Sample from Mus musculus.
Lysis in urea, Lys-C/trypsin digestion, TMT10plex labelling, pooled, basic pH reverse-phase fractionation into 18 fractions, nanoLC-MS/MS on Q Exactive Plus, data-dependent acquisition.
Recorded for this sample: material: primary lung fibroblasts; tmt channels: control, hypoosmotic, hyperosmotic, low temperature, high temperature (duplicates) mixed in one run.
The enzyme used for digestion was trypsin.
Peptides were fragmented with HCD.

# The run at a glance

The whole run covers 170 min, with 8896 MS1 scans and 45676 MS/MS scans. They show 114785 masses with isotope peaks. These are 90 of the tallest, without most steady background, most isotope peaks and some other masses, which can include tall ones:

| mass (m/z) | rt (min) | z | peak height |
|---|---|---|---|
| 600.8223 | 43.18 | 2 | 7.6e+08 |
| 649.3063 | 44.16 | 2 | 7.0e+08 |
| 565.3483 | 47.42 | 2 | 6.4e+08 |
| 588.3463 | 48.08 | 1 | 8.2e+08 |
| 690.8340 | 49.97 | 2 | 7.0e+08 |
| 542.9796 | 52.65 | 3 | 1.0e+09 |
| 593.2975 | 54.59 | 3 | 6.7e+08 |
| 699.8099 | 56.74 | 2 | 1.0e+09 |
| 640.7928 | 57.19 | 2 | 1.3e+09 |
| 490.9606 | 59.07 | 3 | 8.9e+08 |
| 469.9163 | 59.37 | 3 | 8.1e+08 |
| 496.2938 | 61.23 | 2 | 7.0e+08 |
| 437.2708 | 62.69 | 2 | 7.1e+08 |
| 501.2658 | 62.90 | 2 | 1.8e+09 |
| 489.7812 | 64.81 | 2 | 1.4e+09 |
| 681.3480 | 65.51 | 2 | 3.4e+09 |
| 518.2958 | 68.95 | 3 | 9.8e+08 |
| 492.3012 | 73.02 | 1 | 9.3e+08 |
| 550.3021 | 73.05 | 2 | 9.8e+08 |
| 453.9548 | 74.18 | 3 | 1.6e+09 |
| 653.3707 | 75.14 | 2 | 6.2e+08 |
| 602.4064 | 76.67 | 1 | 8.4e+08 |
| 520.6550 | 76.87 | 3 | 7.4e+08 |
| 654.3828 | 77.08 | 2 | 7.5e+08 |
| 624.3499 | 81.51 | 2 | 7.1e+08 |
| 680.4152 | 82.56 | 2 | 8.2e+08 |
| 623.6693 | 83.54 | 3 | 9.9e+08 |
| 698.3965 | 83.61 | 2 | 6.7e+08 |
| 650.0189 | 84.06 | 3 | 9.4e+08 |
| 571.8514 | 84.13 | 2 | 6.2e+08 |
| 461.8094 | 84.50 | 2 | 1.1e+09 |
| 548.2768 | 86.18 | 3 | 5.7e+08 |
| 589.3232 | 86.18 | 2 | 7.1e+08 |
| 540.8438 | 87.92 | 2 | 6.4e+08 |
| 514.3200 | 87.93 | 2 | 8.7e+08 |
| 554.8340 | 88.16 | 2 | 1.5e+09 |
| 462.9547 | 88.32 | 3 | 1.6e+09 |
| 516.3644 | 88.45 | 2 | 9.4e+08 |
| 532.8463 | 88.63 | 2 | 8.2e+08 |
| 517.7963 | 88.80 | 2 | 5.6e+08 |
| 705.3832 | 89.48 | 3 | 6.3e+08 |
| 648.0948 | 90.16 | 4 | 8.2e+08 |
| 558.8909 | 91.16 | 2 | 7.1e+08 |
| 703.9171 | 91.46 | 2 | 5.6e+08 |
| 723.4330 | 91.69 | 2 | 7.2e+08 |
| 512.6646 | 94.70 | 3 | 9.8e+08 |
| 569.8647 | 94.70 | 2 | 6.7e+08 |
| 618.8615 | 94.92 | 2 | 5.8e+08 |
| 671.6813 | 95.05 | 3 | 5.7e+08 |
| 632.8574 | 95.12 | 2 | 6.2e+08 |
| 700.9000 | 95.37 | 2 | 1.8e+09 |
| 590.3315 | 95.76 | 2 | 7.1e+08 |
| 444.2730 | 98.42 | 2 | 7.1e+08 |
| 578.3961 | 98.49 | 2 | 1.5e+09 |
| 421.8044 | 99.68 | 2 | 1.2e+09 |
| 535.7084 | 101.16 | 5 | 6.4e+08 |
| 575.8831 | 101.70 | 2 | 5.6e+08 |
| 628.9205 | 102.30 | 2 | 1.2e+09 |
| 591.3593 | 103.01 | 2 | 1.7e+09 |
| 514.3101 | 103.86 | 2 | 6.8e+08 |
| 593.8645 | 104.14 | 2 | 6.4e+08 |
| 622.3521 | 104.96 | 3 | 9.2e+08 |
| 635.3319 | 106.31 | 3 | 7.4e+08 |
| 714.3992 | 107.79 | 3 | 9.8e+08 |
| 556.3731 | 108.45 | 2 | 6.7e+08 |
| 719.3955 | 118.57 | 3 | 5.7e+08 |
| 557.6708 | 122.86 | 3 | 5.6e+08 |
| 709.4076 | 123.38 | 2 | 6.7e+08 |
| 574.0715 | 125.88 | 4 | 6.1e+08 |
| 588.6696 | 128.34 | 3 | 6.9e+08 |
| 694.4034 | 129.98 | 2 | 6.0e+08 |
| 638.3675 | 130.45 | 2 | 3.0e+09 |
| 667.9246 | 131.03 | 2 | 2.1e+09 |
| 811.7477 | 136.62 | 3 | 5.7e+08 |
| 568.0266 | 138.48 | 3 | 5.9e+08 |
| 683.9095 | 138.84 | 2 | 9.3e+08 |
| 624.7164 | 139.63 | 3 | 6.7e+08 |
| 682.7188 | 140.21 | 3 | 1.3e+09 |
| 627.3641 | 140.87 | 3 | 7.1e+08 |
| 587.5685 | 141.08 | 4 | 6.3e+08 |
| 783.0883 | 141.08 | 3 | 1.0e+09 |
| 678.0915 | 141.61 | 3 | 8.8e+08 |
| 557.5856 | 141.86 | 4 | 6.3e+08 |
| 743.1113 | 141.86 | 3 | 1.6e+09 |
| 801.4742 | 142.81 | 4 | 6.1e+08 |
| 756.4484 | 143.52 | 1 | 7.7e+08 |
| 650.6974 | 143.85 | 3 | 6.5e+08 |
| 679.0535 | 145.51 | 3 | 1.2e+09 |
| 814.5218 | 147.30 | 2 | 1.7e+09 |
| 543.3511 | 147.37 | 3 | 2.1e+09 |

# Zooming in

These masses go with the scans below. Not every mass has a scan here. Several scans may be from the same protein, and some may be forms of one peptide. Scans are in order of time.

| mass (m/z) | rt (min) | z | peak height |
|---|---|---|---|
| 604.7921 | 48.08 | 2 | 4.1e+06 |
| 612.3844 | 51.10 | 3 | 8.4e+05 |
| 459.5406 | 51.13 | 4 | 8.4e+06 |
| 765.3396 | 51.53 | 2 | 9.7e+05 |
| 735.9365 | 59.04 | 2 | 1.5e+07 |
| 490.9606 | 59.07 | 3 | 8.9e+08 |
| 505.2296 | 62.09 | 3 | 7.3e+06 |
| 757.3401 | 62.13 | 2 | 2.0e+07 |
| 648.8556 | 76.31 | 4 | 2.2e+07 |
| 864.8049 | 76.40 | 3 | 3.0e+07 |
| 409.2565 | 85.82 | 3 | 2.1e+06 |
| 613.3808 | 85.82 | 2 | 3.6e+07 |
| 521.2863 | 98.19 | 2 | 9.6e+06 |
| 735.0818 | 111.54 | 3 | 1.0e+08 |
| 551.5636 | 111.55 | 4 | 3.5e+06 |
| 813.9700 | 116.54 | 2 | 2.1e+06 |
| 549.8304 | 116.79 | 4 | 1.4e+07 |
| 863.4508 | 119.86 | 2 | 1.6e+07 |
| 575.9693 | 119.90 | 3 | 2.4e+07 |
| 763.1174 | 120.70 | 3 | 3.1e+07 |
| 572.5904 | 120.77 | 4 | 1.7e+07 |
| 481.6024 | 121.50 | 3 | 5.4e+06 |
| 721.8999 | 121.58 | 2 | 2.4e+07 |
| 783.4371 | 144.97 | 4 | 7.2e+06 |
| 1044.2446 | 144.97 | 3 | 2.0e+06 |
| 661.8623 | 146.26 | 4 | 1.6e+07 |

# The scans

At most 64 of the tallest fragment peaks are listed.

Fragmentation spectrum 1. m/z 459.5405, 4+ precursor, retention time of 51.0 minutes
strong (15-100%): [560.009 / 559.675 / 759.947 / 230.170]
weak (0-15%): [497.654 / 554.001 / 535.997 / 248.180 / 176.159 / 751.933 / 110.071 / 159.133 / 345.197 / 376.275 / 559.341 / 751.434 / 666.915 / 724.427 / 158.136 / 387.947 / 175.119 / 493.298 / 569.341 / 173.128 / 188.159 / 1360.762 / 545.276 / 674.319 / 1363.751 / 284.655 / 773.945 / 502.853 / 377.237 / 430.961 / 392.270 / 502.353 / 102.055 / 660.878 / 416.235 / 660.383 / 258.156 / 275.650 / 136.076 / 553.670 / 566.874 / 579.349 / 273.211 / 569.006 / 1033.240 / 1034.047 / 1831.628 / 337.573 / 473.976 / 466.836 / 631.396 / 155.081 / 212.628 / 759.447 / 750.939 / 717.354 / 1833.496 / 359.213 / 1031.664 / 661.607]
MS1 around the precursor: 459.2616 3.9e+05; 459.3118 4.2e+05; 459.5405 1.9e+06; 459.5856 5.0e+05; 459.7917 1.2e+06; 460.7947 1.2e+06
Assignment: [+229.1629]-DAEEAK[+229.1629]K[+229.1629]K[+229.1629]
Match confidence: highly likely
Runners-up: none found
Peak labels: 376.28 is y1, 387.95 is y4^3+, 430.96 is y5^3+, 473.98 is y6^3+, 497.65 is y7^3+, 345.20 is b1, 416.24 is b2, 545.28 is b3, 674.32 is b4, 102.06 is E immonium, 230.17 is intact tag

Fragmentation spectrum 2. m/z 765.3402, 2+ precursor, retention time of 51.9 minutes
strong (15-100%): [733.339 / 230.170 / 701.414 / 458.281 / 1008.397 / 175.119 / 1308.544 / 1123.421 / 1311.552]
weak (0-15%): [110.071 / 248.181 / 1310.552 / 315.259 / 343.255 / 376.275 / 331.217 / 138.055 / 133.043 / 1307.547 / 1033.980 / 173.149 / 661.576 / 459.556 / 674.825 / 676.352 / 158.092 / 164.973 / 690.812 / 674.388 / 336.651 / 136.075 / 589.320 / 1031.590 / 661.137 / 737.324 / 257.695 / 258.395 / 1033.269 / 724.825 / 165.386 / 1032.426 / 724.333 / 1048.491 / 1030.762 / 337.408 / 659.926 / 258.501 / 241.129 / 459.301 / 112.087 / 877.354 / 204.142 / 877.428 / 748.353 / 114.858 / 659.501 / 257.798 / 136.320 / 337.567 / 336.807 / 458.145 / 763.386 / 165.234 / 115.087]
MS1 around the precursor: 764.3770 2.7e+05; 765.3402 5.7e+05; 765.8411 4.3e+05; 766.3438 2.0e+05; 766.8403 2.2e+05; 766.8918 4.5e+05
Assignment: [+229.1629]-IDMSSNNGC[+57.0215]M[+15.9949]R
Match confidence: almost certain
Runners-up: none found
Peak labels: 175.12 is y1, 343.26 is b1, 458.28 is b2, 589.32 is b3, 676.35 is b4, 763.39 is b5, 877.43 is b6, 1048.49 is b8, 158.09 is y1-NH3, 877.35 is y8-CH4SO, 1008.40 is y9-CH4SO, 1123.42 is y10-CH4SO, 315.26 is a1, 733.34 is precursor-CH4SO^2+, 112.09 is R-NH3 immonium, 133.04 is C(cam) immonium, 230.17 is intact tag

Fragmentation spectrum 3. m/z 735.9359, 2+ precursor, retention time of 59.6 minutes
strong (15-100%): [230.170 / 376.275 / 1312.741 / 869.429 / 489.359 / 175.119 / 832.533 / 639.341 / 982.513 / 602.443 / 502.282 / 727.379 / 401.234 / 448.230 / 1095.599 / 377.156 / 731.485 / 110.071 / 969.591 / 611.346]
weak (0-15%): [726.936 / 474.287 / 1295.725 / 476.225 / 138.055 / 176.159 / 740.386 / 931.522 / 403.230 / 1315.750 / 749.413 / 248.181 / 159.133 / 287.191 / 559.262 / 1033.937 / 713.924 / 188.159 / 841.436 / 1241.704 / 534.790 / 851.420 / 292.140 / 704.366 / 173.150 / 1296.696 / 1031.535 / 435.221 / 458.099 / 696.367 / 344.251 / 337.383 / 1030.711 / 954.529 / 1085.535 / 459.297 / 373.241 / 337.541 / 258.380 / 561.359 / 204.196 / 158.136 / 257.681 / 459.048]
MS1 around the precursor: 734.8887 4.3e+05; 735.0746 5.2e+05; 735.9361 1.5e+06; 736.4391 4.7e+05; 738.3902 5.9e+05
Assignment: [+229.1629]-GNTHTEILK[+229.1629]
Match confidence: almost certain
Runners-up: none found
Peak labels: 376.28 is y1, 489.36 is y2, 602.44 is y3, 731.49 is y4, 832.53 is y5, 969.59 is y6, 287.19 is b1, 401.23 is b2, 502.28 is b3, 639.34 is b4, 740.39 is b5, 869.43 is b6, 435.22 is b6^2+, 982.51 is b7, 1095.60 is b8, 851.42 is b6-H2O, 373.24 is a2, 474.29 is a3, 611.35 is a4, 841.44 is a6, 726.94 is precursor-H2O^2+, 110.07 is H immonium, 230.17 is intact tag

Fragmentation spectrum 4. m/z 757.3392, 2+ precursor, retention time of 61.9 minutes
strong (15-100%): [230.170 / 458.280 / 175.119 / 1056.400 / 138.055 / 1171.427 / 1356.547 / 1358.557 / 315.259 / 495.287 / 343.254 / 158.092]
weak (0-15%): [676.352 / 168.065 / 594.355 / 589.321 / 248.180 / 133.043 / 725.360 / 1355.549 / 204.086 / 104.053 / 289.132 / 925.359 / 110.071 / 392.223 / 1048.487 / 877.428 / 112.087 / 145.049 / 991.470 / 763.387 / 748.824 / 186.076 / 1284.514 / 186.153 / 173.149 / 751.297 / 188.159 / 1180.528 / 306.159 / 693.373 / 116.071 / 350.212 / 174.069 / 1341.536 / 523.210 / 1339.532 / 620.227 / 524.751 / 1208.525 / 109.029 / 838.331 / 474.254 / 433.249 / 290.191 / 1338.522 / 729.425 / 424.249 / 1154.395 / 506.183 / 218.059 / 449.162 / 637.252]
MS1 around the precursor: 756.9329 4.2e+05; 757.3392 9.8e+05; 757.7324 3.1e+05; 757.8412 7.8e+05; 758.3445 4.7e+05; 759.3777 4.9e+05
Relative to scan 2, this peptide measures about 16.00 Da lighter. Shared peaks include scan 2's b1, b2, b3, b4, b5, b6, b8 and y1.
Assignment: [+229.1629]-IDMSSNNGC[+57.0215]MR
Match confidence: almost certain
Runners-up: none found
Peak labels: 175.12 is y1, 306.16 is y2, 523.21 is y4, 637.25 is y5, 751.30 is y6, 838.33 is y7, 925.36 is y8, 1056.40 is y9, 1171.43 is y10, 343.25 is b1, 458.28 is b2, 589.32 is b3, 676.35 is b4, 763.39 is b5, 877.43 is b6, 991.47 is b7, 1048.49 is b8, 1208.53 is b9, 158.09 is y1-NH3, 289.13 is y2-NH3, 449.16 is y3-NH3, 506.18 is y4-NH3, 620.23 is y5-NH3, 1154.40 is y10-NH3, 315.26 is a1, 1180.53 is a9, 748.82 is precursor-NH3^2+, 218.06 is int GC[+57.0215], 104.05 is M immonium, 112.09 is R-NH3 immonium, 133.04 is C(cam) immonium, 230.17 is intact tag

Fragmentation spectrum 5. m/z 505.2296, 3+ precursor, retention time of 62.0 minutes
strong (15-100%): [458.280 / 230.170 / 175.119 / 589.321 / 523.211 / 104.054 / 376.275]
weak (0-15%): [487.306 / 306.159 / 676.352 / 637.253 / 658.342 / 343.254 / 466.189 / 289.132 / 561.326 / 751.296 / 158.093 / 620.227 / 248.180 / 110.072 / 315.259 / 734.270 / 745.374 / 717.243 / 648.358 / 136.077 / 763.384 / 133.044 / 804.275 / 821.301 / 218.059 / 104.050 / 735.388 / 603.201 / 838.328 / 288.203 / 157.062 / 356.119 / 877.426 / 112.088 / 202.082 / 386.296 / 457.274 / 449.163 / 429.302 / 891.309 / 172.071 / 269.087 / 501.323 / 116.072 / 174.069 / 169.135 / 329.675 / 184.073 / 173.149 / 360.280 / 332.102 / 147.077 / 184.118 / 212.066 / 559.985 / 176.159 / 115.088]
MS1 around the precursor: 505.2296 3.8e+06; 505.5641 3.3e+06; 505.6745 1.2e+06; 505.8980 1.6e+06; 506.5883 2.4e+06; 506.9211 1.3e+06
Same neutral mass as scan 4, at another charge and at about the same time. The peaks in common include scan 4's b5, b6, y1, y2, y4, y5, y6 and y7.
Assignment: [+229.1629]-IDMSSNNGC[+57.0215]MR
Match confidence: almost certain
Runners-up: none found
Peak labels: 175.12 is y1, 306.16 is y2, 466.19 is y3, 523.21 is y4, 637.25 is y5, 751.30 is y6, 838.33 is y7, 343.25 is b1, 458.28 is b2, 589.32 is b3, 676.35 is b4, 763.38 is b5, 877.43 is b6, 158.09 is y1-NH3, 289.13 is y2-NH3, 449.16 is y3-NH3, 620.23 is y5-NH3, 734.27 is y6-NH3, 821.30 is y7-NH3, 658.34 is b4-H2O, 745.37 is b5-H2O, 315.26 is a1, 561.33 is a3, 648.36 is a4, 735.39 is a5, 172.07 is int NG, 184.07 is int SN-H2O, 202.08 is int SN, 218.06 is int GC[+57.0215], 332.10 is int NGC[+57.0215], 104.05 is M immonium, 112.09 is R-NH3 immonium, 133.04 is C(cam) immonium, 230.17 is intact tag

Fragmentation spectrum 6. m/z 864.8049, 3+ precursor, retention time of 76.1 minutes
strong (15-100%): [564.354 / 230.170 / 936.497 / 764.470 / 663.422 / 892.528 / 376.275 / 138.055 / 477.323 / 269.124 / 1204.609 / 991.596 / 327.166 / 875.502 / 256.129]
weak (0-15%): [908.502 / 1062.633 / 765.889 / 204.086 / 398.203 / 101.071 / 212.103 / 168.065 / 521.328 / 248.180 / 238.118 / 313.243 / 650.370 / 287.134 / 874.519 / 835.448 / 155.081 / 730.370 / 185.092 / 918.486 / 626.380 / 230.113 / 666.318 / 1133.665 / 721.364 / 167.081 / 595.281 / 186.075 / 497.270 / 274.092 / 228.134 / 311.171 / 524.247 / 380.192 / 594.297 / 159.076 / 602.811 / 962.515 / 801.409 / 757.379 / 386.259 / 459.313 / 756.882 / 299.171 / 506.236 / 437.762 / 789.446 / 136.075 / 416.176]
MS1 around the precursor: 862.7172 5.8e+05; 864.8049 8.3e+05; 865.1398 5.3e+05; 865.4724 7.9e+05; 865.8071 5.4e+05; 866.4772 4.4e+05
Assignment: TGQEYK[+229.1629]PGNPSAAAVQTVSTK[+229.1629]
Match confidence: almost certain
Runners-up: none found
Peak labels: 376.28 is y1, 477.32 is y2, 564.35 is y3, 663.42 is y4, 764.47 is y5, 892.53 is y6, 991.60 is y7, 1062.63 is y8, 1133.67 is y9, 159.08 is b2, 287.13 is b3, 416.18 is b4, 936.50 is b6, 1204.61 is b9, 602.81 is b9^2+, 730.37 is b12^2+, 765.89 is b13^2+, 801.41 is b14^2+, 459.31 is y2-H2O, 874.52 is y6-H2O, 875.50 is y6-NH3, 437.76 is y6-H2O^2+, 269.12 is b3-H2O, 918.49 is b6-H2O, 594.30 is b9-NH3^2+, 721.36 is b12-H2O^2+, 756.88 is b13-H2O^2+, 757.38 is b13-NH3^2+, 908.50 is a6, 155.08 is int PG, 167.08 is int PS-H2O, 185.09 is int PS, 212.10 is int NP, 228.13 is int VQ, 230.11 is int QT, 238.12 is int PSA-H2O, 256.13 is int PSA, 299.17 is int AVQ, 327.17 is int PSAA, 398.20 is int PSAAA, 497.27 is int PSAAAV, 521.33 is int YK[+229.1629], 524.25 is int PGNPSA, 626.38 is int K[+229.1629]PGN, 650.37 is int EYK[+229.1629], 101.07 is Q immonium, 136.08 is Y immonium, 230.17 is intact tag

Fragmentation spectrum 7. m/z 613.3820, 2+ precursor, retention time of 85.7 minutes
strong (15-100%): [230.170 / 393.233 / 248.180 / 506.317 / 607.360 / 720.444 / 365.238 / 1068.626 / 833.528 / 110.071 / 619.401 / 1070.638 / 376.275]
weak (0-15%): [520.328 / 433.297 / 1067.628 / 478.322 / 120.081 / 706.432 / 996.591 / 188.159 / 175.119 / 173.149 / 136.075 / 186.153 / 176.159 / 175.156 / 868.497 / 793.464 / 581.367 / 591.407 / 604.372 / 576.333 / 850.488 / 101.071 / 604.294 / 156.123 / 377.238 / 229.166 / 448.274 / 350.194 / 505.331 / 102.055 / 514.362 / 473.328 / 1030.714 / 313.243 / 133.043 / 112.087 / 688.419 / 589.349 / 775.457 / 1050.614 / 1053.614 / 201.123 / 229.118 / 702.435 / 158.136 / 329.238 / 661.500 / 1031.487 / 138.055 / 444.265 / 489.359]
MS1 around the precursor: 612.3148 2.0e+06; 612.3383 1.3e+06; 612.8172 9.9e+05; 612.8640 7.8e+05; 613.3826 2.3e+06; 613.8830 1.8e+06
Assignment: [+229.1629]-YILSSGK[+229.1629]
Match confidence: almost certain
Runners-up: none found
Peak labels: 376.28 is y1, 433.30 is y2, 520.33 is y3, 607.36 is y4, 720.44 is y5, 833.53 is y6, 393.23 is b1, 506.32 is b2, 619.40 is b3, 706.43 is b4, 793.46 is b5, 850.49 is b6, 589.35 is y4-H2O, 702.44 is y5-H2O, 688.42 is b4-H2O, 775.46 is b5-H2O, 365.24 is a1, 478.32 is a2, 591.41 is a3, 604.37 is precursor-H2O^2+, 201.12 is int LS, 136.08 is Y immonium, 230.17 is intact tag

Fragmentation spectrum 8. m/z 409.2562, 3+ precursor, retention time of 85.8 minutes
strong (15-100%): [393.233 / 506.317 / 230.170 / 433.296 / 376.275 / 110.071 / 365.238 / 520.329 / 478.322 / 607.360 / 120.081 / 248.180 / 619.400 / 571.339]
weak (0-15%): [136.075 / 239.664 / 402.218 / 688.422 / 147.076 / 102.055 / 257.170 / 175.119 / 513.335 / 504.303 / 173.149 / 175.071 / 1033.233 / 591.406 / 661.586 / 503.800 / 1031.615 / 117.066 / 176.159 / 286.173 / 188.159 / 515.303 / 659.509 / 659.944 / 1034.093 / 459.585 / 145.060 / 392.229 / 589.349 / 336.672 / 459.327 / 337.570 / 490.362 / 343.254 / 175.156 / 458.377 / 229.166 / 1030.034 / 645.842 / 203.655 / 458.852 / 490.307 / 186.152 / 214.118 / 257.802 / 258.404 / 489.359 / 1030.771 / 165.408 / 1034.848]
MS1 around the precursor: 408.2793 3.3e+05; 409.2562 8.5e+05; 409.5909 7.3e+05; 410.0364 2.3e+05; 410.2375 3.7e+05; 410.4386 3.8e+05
The same neutral mass as scan 7, in a different charge state and at about the same time. Shared peaks include scan 7's b1, b2, b3, y1, y2, y3 and y4.
Assignment: [+229.1629]-YILSSGK[+229.1629]
Match confidence: almost certain
Runners-up: none found
Peak labels: 376.28 is y1, 433.30 is y2, 520.33 is y3, 607.36 is y4, 393.23 is b1, 506.32 is b2, 619.40 is b3, 589.35 is y4-H2O, 688.42 is b4-H2O, 365.24 is a1, 478.32 is a2, 591.41 is a3, 117.07 is int SG-CO, 145.06 is int SG, 147.08 is int SS-CO, 175.07 is int SS, 136.08 is Y immonium, 230.17 is intact tag

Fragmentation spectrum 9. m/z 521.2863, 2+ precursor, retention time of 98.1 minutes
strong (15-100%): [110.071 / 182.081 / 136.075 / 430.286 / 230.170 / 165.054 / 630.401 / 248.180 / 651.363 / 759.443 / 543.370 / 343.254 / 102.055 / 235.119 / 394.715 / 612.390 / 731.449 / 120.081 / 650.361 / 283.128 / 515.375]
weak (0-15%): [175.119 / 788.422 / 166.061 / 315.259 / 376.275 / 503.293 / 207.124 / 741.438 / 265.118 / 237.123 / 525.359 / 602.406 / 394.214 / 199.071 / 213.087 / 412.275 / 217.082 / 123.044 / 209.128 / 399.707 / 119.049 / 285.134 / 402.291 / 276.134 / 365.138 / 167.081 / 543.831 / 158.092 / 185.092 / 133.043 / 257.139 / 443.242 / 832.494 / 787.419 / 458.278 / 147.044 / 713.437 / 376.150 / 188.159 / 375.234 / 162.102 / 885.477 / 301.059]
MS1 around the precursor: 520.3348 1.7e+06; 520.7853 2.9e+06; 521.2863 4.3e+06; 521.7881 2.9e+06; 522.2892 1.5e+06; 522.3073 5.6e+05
Assignment: [+229.1629]-LSISETY
Match confidence: almost certain
Runners-up: none found
Peak labels: 182.08 is y1, 283.13 is y2, 343.25 is b1, 430.29 is b2, 543.37 is b3, 630.40 is b4, 759.44 is b5, 265.12 is y2-H2O, 412.28 is b2-H2O, 525.36 is b3-H2O, 612.39 is b4-H2O, 741.44 is b5-H2O, 315.26 is a1, 402.29 is a2, 515.38 is a3, 602.41 is a4, 731.45 is a5, 199.07 is int SE-H2O, 217.08 is int SE, 102.06 is E immonium, 136.08 is Y immonium, 230.17 is intact tag

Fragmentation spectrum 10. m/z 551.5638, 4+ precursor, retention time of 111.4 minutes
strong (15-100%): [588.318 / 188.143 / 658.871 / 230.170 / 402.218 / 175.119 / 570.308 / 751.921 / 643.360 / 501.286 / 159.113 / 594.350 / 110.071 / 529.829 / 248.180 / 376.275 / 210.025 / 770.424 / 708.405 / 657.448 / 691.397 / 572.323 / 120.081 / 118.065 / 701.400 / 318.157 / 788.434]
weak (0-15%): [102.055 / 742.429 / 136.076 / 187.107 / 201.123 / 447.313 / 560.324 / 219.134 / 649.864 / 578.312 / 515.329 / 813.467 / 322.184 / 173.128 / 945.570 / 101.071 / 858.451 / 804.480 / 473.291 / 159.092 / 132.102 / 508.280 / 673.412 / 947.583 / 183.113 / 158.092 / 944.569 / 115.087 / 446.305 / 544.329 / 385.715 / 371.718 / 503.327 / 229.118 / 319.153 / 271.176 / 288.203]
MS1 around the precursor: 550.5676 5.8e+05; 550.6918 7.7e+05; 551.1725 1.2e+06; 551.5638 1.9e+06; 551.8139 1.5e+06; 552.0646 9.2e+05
Assignment: [+229.1629]-GDVSISVEEGK[+229.1629]ENLLR
Match confidence: almost certain
Runners-up: none found
Peak labels: 175.12 is y1, 288.20 is y2, 515.33 is y4, 529.83 is y7^2+, 594.35 is y8^2+, 658.87 is y9^2+, 708.41 is y10^2+, 751.92 is y11^2+, 402.22 is b2, 501.29 is b3, 588.32 is b4, 701.40 is b5, 788.43 is b6, 158.09 is y1-NH3, 271.18 is y2-NH3, 649.86 is y9-H2O^2+, 570.31 is b4-H2O, 770.42 is b6-H2O, 473.29 is a3, 560.32 is a4, 673.41 is a5, 159.11 is int VS-CO, 173.13 is int SI-CO, 183.11 is int SI-H2O, 187.11 is int VS, 201.12 is int SI, 229.12 is int VE, 544.33 is int EGK[+229.1629], 102.06 is E immonium, 230.17 is intact tag

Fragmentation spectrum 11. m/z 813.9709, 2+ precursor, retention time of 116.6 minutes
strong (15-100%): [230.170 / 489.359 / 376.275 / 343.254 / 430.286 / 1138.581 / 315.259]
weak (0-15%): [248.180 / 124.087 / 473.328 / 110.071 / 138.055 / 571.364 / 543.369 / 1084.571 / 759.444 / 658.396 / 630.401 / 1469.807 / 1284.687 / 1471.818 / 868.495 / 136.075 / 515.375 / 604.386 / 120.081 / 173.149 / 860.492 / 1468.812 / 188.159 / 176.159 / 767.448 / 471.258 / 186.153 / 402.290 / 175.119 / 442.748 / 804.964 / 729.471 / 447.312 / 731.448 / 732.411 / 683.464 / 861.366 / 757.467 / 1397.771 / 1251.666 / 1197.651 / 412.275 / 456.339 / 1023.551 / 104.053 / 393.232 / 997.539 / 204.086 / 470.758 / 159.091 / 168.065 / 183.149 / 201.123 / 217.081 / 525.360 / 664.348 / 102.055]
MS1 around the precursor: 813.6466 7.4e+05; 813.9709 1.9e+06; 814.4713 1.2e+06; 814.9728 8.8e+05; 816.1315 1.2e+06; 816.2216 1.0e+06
Against scan 9, this peptide measures about 585.37 Da heavier. Shared peaks include scan 9's b1, b2, b3, b4 and b5. Moved by the same mass: that scan's y1 to 767.45 (y4 here), y2 to 868.50 (y5 here).
Assignment: [+229.1629]-LSISETYDLK[+229.1629]
Match confidence: almost certain
Runners-up: none found
Peak labels: 376.28 is y1, 489.36 is y2, 604.39 is y3, 767.45 is y4, 868.50 is y5, 997.54 is y6, 1084.57 is y7, 1197.65 is y8, 1284.69 is y9, 343.25 is b1, 430.29 is b2, 543.37 is b3, 630.40 is b4, 759.44 is b5, 860.49 is b6, 1023.55 is b7, 1138.58 is b8, 1251.67 is b9, 412.28 is b2-H2O, 525.36 is b3-H2O, 315.26 is a1, 402.29 is a2, 515.38 is a3, 731.45 is a5, 804.96 is precursor-H2O^2+, 201.12 is int SI, 217.08 is int SE, 102.06 is E immonium, 136.08 is Y immonium, 230.17 is intact tag

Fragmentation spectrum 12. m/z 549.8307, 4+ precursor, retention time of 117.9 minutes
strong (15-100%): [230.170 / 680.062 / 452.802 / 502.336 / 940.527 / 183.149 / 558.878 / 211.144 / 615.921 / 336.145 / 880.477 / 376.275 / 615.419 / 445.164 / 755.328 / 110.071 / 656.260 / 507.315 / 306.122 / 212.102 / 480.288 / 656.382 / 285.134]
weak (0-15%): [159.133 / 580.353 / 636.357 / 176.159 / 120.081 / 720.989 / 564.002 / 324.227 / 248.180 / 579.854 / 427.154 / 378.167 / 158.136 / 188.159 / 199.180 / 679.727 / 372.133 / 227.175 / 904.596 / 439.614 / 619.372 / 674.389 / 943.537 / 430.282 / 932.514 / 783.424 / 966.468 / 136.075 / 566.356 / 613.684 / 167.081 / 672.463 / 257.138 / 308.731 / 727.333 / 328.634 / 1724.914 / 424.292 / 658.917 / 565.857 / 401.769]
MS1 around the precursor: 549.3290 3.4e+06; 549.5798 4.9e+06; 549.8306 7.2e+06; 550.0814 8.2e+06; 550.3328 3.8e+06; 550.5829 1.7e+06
Assignment: [+229.1629]-GK[+229.1629]WEK[+229.1629]PFEMK[+229.1629]
Match confidence: highly likely
Runners-up: none found
Peak labels: 376.28 is y1, 507.32 is y2, 636.36 is y3, 783.42 is y4, 880.48 is y5, 619.37 is y6^2+, 480.29 is b4^2+, 658.92 is b5^2+, 439.61 is b5^3+, 564.00 is b8^3+, 120.08 is F immonium, 230.17 is intact tag

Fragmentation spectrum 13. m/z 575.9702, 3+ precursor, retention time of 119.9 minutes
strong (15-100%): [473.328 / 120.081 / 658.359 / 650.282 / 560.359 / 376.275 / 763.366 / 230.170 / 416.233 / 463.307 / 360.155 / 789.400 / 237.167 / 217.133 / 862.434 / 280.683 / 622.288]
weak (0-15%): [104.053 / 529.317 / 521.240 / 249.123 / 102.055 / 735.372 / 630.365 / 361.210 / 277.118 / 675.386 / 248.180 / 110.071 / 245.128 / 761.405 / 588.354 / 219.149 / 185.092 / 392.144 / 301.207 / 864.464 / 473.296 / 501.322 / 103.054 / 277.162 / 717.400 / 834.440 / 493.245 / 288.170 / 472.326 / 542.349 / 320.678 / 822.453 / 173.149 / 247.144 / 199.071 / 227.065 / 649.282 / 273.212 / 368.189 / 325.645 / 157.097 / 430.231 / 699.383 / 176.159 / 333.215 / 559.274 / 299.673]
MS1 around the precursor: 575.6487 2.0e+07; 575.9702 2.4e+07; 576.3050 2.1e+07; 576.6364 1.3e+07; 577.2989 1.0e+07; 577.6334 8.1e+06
Assignment: [+229.1629]-MC[+57.0215]EIVFEDPK[+229.1629]
Match confidence: almost certain
Runners-up: none found
Peak labels: 376.28 is y1, 473.33 is y2, 237.17 is y2^2+, 588.35 is y3, 717.40 is y4, 864.46 is y5, 361.21 is b1, 521.24 is b2, 650.28 is b3, 763.37 is b4, 862.43 is b5, 699.38 is y4-H2O, 333.22 is a1, 493.25 is a2, 622.29 is a3, 735.37 is a4, 834.44 is a5, 219.15 is int VF-CO, 247.14 is int VF, 249.12 is int FE-CO, 277.12 is int FE, 392.14 is int FED, 102.06 is E immonium, 104.05 is M immonium, 120.08 is F immonium, 230.17 is intact tag

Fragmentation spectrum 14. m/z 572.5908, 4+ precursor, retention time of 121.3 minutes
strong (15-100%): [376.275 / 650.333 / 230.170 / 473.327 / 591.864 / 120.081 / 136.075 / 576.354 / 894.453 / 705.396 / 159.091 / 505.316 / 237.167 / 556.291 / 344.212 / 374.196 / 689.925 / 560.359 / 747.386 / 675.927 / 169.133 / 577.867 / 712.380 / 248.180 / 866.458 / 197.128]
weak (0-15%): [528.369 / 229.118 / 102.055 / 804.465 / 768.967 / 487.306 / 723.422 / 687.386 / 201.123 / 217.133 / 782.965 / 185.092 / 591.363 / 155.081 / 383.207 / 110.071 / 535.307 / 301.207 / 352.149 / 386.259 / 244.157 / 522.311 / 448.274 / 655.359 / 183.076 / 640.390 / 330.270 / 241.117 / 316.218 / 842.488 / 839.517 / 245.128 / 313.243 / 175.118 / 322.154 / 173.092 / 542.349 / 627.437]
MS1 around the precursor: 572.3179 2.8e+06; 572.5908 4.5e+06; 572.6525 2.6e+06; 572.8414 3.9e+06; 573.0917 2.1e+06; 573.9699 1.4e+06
Assignment: [+229.1629]-NPDVGLK[+229.1629]PVWYSPK[+229.1629]
Match confidence: almost certain
Runners-up: none found
Peak labels: 376.28 is y1, 473.33 is y2, 237.17 is y2^2+, 560.36 is y3, 723.42 is y4, 344.21 is b1, 556.29 is b3, 655.36 is b4, 712.38 is b5, 591.86 is b7^2+, 640.39 is b8^2+, 689.93 is b9^2+, 782.97 is b10^2+, 542.35 is y3-H2O, 316.22 is a1, 169.13 is int PV-CO, 185.09 is int SP, 197.13 is int PV, 383.21 is int PVW, 528.37 is int GLK[+229.1629], 627.44 is int VGLK[+229.1629], 839.52 is int PDVGLK[+229.1629], 136.08 is Y immonium, 159.09 is W immonium, 230.17 is intact tag

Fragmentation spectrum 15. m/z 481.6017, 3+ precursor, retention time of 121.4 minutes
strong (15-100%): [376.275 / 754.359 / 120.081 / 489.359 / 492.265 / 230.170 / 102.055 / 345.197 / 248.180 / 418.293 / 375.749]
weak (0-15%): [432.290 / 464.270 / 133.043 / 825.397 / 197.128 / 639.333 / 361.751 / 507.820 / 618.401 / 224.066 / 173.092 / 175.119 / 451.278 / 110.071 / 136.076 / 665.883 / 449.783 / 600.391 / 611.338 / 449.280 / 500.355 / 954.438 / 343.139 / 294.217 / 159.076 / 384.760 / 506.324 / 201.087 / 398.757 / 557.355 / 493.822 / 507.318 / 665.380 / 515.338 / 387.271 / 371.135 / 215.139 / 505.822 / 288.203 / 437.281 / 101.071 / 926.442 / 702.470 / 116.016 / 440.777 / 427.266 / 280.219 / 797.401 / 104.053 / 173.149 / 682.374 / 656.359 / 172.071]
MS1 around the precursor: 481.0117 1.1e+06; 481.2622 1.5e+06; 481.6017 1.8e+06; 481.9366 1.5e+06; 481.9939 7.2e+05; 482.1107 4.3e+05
Assignment: [+229.1629]-DFFDAEIK[+229.1629]
Match confidence: almost certain
Runners-up: none found
Peak labels: 376.28 is y1, 489.36 is y2, 618.40 is y3, 345.20 is b1, 492.27 is b2, 639.33 is b3, 754.36 is b4, 825.40 is b5, 954.44 is b6, 600.39 is y3-H2O, 464.27 is a2, 611.34 is a3, 797.40 is a5, 926.44 is a6, 173.09 is int AE-CO, 201.09 is int AE, 102.06 is E immonium, 120.08 is F immonium, 230.17 is intact tag

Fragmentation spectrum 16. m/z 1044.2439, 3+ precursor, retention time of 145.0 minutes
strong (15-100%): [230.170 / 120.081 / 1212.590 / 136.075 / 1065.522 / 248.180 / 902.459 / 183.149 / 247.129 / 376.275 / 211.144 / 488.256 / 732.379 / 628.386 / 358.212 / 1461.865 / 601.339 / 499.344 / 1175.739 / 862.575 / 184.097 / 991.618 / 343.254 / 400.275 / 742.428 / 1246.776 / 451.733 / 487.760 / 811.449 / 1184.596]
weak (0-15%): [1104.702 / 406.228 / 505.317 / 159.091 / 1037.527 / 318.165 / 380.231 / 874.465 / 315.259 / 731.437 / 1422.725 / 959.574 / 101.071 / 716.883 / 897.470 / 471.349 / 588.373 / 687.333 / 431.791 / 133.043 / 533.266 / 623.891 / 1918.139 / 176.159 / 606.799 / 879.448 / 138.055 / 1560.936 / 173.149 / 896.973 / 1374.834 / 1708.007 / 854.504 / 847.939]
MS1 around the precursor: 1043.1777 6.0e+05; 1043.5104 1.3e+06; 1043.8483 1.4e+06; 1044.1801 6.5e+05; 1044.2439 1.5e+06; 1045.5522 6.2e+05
Assignment: [+229.1629]-LGVENC[+57.0215]YFPIFVSQAALEK[+229.1629]EK[+229.1629] isolated at M+1
Match confidence: almost certain
Runners-up: none found
Peak labels: 376.28 is y1, 505.32 is y2, 862.58 is y3, 431.79 is y3^2+, 991.62 is y4, 1104.70 is y5, 1175.74 is y6, 588.37 is y6^2+, 1246.78 is y7, 623.89 is y7^2+, 1374.83 is y8, 1461.87 is y9, 731.44 is y9^2+, 1560.94 is y10, 1708.01 is y11, 854.50 is y11^2+, 1918.14 is y13, 959.57 is y13^2+, 343.25 is b1, 400.28 is b2, 499.34 is b3, 628.39 is b4, 742.43 is b5, 902.46 is b6, 1065.52 is b7, 1212.59 is b8, 1422.73 is b10, 315.26 is a1, 471.35 is a3, 874.47 is a6, 1037.53 is a7, 1184.60 is a8, 183.15 is int PI-CO, 211.14 is int PI, 358.21 is int FPI, 101.07 is Q immonium, 120.08 is F immonium, 133.04 is C(cam) immonium, 136.08 is Y immonium, 230.17 is intact tag

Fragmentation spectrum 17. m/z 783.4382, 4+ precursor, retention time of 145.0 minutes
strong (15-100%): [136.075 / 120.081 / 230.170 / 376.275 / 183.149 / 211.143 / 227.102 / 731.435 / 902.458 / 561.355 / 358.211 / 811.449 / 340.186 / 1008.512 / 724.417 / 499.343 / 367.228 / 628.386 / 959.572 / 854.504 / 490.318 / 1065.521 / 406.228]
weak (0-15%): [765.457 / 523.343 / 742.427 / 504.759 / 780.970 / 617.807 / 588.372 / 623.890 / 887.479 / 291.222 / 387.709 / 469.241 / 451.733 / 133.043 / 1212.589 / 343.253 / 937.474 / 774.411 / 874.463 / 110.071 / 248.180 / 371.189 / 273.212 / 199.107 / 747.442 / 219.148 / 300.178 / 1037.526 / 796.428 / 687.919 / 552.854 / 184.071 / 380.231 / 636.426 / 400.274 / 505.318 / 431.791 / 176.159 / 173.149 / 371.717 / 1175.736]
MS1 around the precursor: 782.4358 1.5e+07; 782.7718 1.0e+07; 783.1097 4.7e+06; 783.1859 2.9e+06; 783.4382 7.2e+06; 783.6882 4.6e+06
Assignment: [+229.1629]-LGVENC[+57.0215]YFPIFVSQAALEK[+229.1629]EK[+229.1629] isolated at M+1
Match confidence: almost certain
Runners-up: none found
Peak labels: 376.28 is y1, 505.32 is y2, 431.79 is y3^2+, 552.85 is y5^2+, 1175.74 is y6, 588.37 is y6^2+, 623.89 is y7^2+, 687.92 is y8^2+, 731.44 is y9^2+, 780.97 is y10^2+, 854.50 is y11^2+, 959.57 is y13^2+, 343.25 is b1, 400.27 is b2, 499.34 is b3, 628.39 is b4, 742.43 is b5, 902.46 is b6, 1065.52 is b7, 1212.59 is b8, 724.42 is b5-H2O, 874.46 is a6, 1037.53 is a7, 183.15 is int PI-CO, 211.14 is int PI, 358.21 is int FPI, 120.08 is F immonium, 133.04 is C(cam) immonium, 136.08 is Y immonium, 230.17 is intact tag

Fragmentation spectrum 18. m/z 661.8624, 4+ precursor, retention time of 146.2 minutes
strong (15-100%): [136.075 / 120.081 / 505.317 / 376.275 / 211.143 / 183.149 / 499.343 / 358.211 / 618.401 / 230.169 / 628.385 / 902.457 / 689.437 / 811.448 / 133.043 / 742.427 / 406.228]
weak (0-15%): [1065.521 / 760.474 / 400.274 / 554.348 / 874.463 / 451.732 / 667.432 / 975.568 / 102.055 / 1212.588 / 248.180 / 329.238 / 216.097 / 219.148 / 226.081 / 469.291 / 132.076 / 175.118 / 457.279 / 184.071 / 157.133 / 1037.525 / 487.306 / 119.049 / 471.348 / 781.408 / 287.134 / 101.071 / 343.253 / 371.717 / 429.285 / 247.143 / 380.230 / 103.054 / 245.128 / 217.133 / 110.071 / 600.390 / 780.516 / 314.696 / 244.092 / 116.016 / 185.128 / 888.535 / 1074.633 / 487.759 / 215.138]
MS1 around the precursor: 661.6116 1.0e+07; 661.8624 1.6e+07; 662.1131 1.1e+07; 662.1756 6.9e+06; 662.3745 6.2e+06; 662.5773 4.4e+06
Assignment: [+229.1629]-LGVENC[+57.0215]YFPIFVSQAALEK[+229.1629] isolated at M+1
Match confidence: almost certain
Runners-up: none found
Peak labels: 376.28 is y1, 505.32 is y2, 618.40 is y3, 689.44 is y4, 760.47 is y5, 888.54 is y6, 975.57 is y7, 1074.63 is y8, 343.25 is b1, 400.27 is b2, 499.34 is b3, 628.39 is b4, 742.43 is b5, 902.46 is b6, 1065.52 is b7, 1212.59 is b8, 487.31 is y2-H2O, 600.39 is y3-H2O, 471.35 is a3, 874.46 is a6, 1037.53 is a7, 157.13 is int AL-CO, 183.15 is int PI-CO, 185.13 is int AL, 211.14 is int PI, 216.10 is int SQ, 217.13 is int FP-CO, 219.15 is int FV-CO, 226.08 is int EN-H2O, 244.09 is int EN, 245.13 is int FP, 247.14 is int FV, 287.13 is int SQA, 358.21 is int FPI, 457.28 is int PIFV, 101.07 is Q immonium, 102.06 is E immonium, 120.08 is F immonium, 133.04 is C(cam) immonium, 136.08 is Y immonium, 230.17 is intact tag

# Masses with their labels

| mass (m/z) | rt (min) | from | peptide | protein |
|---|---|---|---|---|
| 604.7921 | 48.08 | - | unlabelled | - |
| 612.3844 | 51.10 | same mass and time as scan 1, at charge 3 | [+229.1629]-DAEEAK[+229.1629]K[+229.1629]K[+229.1629] | SERPINA1 of Bos taurus, a contaminant |
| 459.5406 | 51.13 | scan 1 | [+229.1629]-DAEEAK[+229.1629]K[+229.1629]K[+229.1629] | SERPINA1 of Bos taurus, a contaminant |
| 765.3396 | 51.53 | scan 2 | [+229.1629]-IDMSSNNGC[+57.0215]M[+15.9949]R | Eprs1 |
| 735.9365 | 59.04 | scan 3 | [+229.1629]-GNTHTEILK[+229.1629] | SERPINA1 of Bos taurus, a contaminant |
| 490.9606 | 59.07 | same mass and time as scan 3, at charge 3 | [+229.1629]-GNTHTEILK[+229.1629] | SERPINA1 of Bos taurus, a contaminant |
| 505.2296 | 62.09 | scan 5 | [+229.1629]-IDMSSNNGC[+57.0215]MR | Eprs1 |
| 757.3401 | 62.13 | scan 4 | [+229.1629]-IDMSSNNGC[+57.0215]MR | Eprs1 |
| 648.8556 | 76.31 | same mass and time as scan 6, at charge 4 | TGQEYK[+229.1629]PGNPSAAAVQTVSTK[+229.1629] | Eprs1 |
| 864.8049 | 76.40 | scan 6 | TGQEYK[+229.1629]PGNPSAAAVQTVSTK[+229.1629] | Eprs1 |
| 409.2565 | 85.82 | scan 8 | [+229.1629]-YILSSGK[+229.1629] | Cstf1 |
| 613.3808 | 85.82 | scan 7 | [+229.1629]-YILSSGK[+229.1629] | Cstf1 |
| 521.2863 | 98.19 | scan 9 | [+229.1629]-LSISETY | SERPINA1 of Bos taurus, a contaminant |
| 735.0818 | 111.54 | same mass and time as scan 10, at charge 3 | [+229.1629]-GDVSISVEEGK[+229.1629]ENLLR | Eprs1 |
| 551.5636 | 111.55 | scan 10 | [+229.1629]-GDVSISVEEGK[+229.1629]ENLLR | Eprs1 |
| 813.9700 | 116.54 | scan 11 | [+229.1629]-LSISETYDLK[+229.1629] | SERPINA1 of Bos taurus, a contaminant |
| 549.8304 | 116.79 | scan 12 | [+229.1629]-GK[+229.1629]WEK[+229.1629]PFEMK[+229.1629] | SERPINA1 of Bos taurus, a contaminant |
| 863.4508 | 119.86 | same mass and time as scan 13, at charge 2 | [+229.1629]-MC[+57.0215]EIVFEDPK[+229.1629] | Eprs1 |
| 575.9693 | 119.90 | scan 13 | [+229.1629]-MC[+57.0215]EIVFEDPK[+229.1629] | Eprs1 |
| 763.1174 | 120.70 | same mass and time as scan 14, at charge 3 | [+229.1629]-NPDVGLK[+229.1629]PVWYSPK[+229.1629] | Eprs1 |
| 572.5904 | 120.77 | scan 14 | [+229.1629]-NPDVGLK[+229.1629]PVWYSPK[+229.1629] | Eprs1 |
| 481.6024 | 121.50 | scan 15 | [+229.1629]-DFFDAEIK[+229.1629] | Eprs1 |
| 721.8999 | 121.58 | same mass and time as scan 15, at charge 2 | [+229.1629]-DFFDAEIK[+229.1629] | Eprs1 |
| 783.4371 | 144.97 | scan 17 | [+229.1629]-LGVENC[+57.0215]YFPIFVSQAALEK[+229.1629]EK[+229.1629] isolated at M+1 | Eprs1 |
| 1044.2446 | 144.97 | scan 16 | [+229.1629]-LGVENC[+57.0215]YFPIFVSQAALEK[+229.1629]EK[+229.1629] isolated at M+1 | Eprs1 |
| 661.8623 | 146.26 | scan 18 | [+229.1629]-LGVENC[+57.0215]YFPIFVSQAALEK[+229.1629] isolated at M+1 | Eprs1 |

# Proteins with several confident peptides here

- Scans 1, 3, 9, 11 and 12: 5 peptides of Alpha-1-antiproteinase (SERPINA1, P34955, Bos taurus), a common contaminant. These scans cover residues 92-100, 171-178, 214-223 and 313-322 of its 416 residues.
- Scans 2, 4, 5, 6, 10, 13, 14, 15, 16, 17 and 18: 8 peptides of Bifunctional glutamate/proline--tRNA ligase (Eprs1, Q8CGC7). These scans cover residues 26-41, 342-352, 536-549, 795-815, 1062-1069, 1071-1091 and 1251-1260 of its 1512 residues.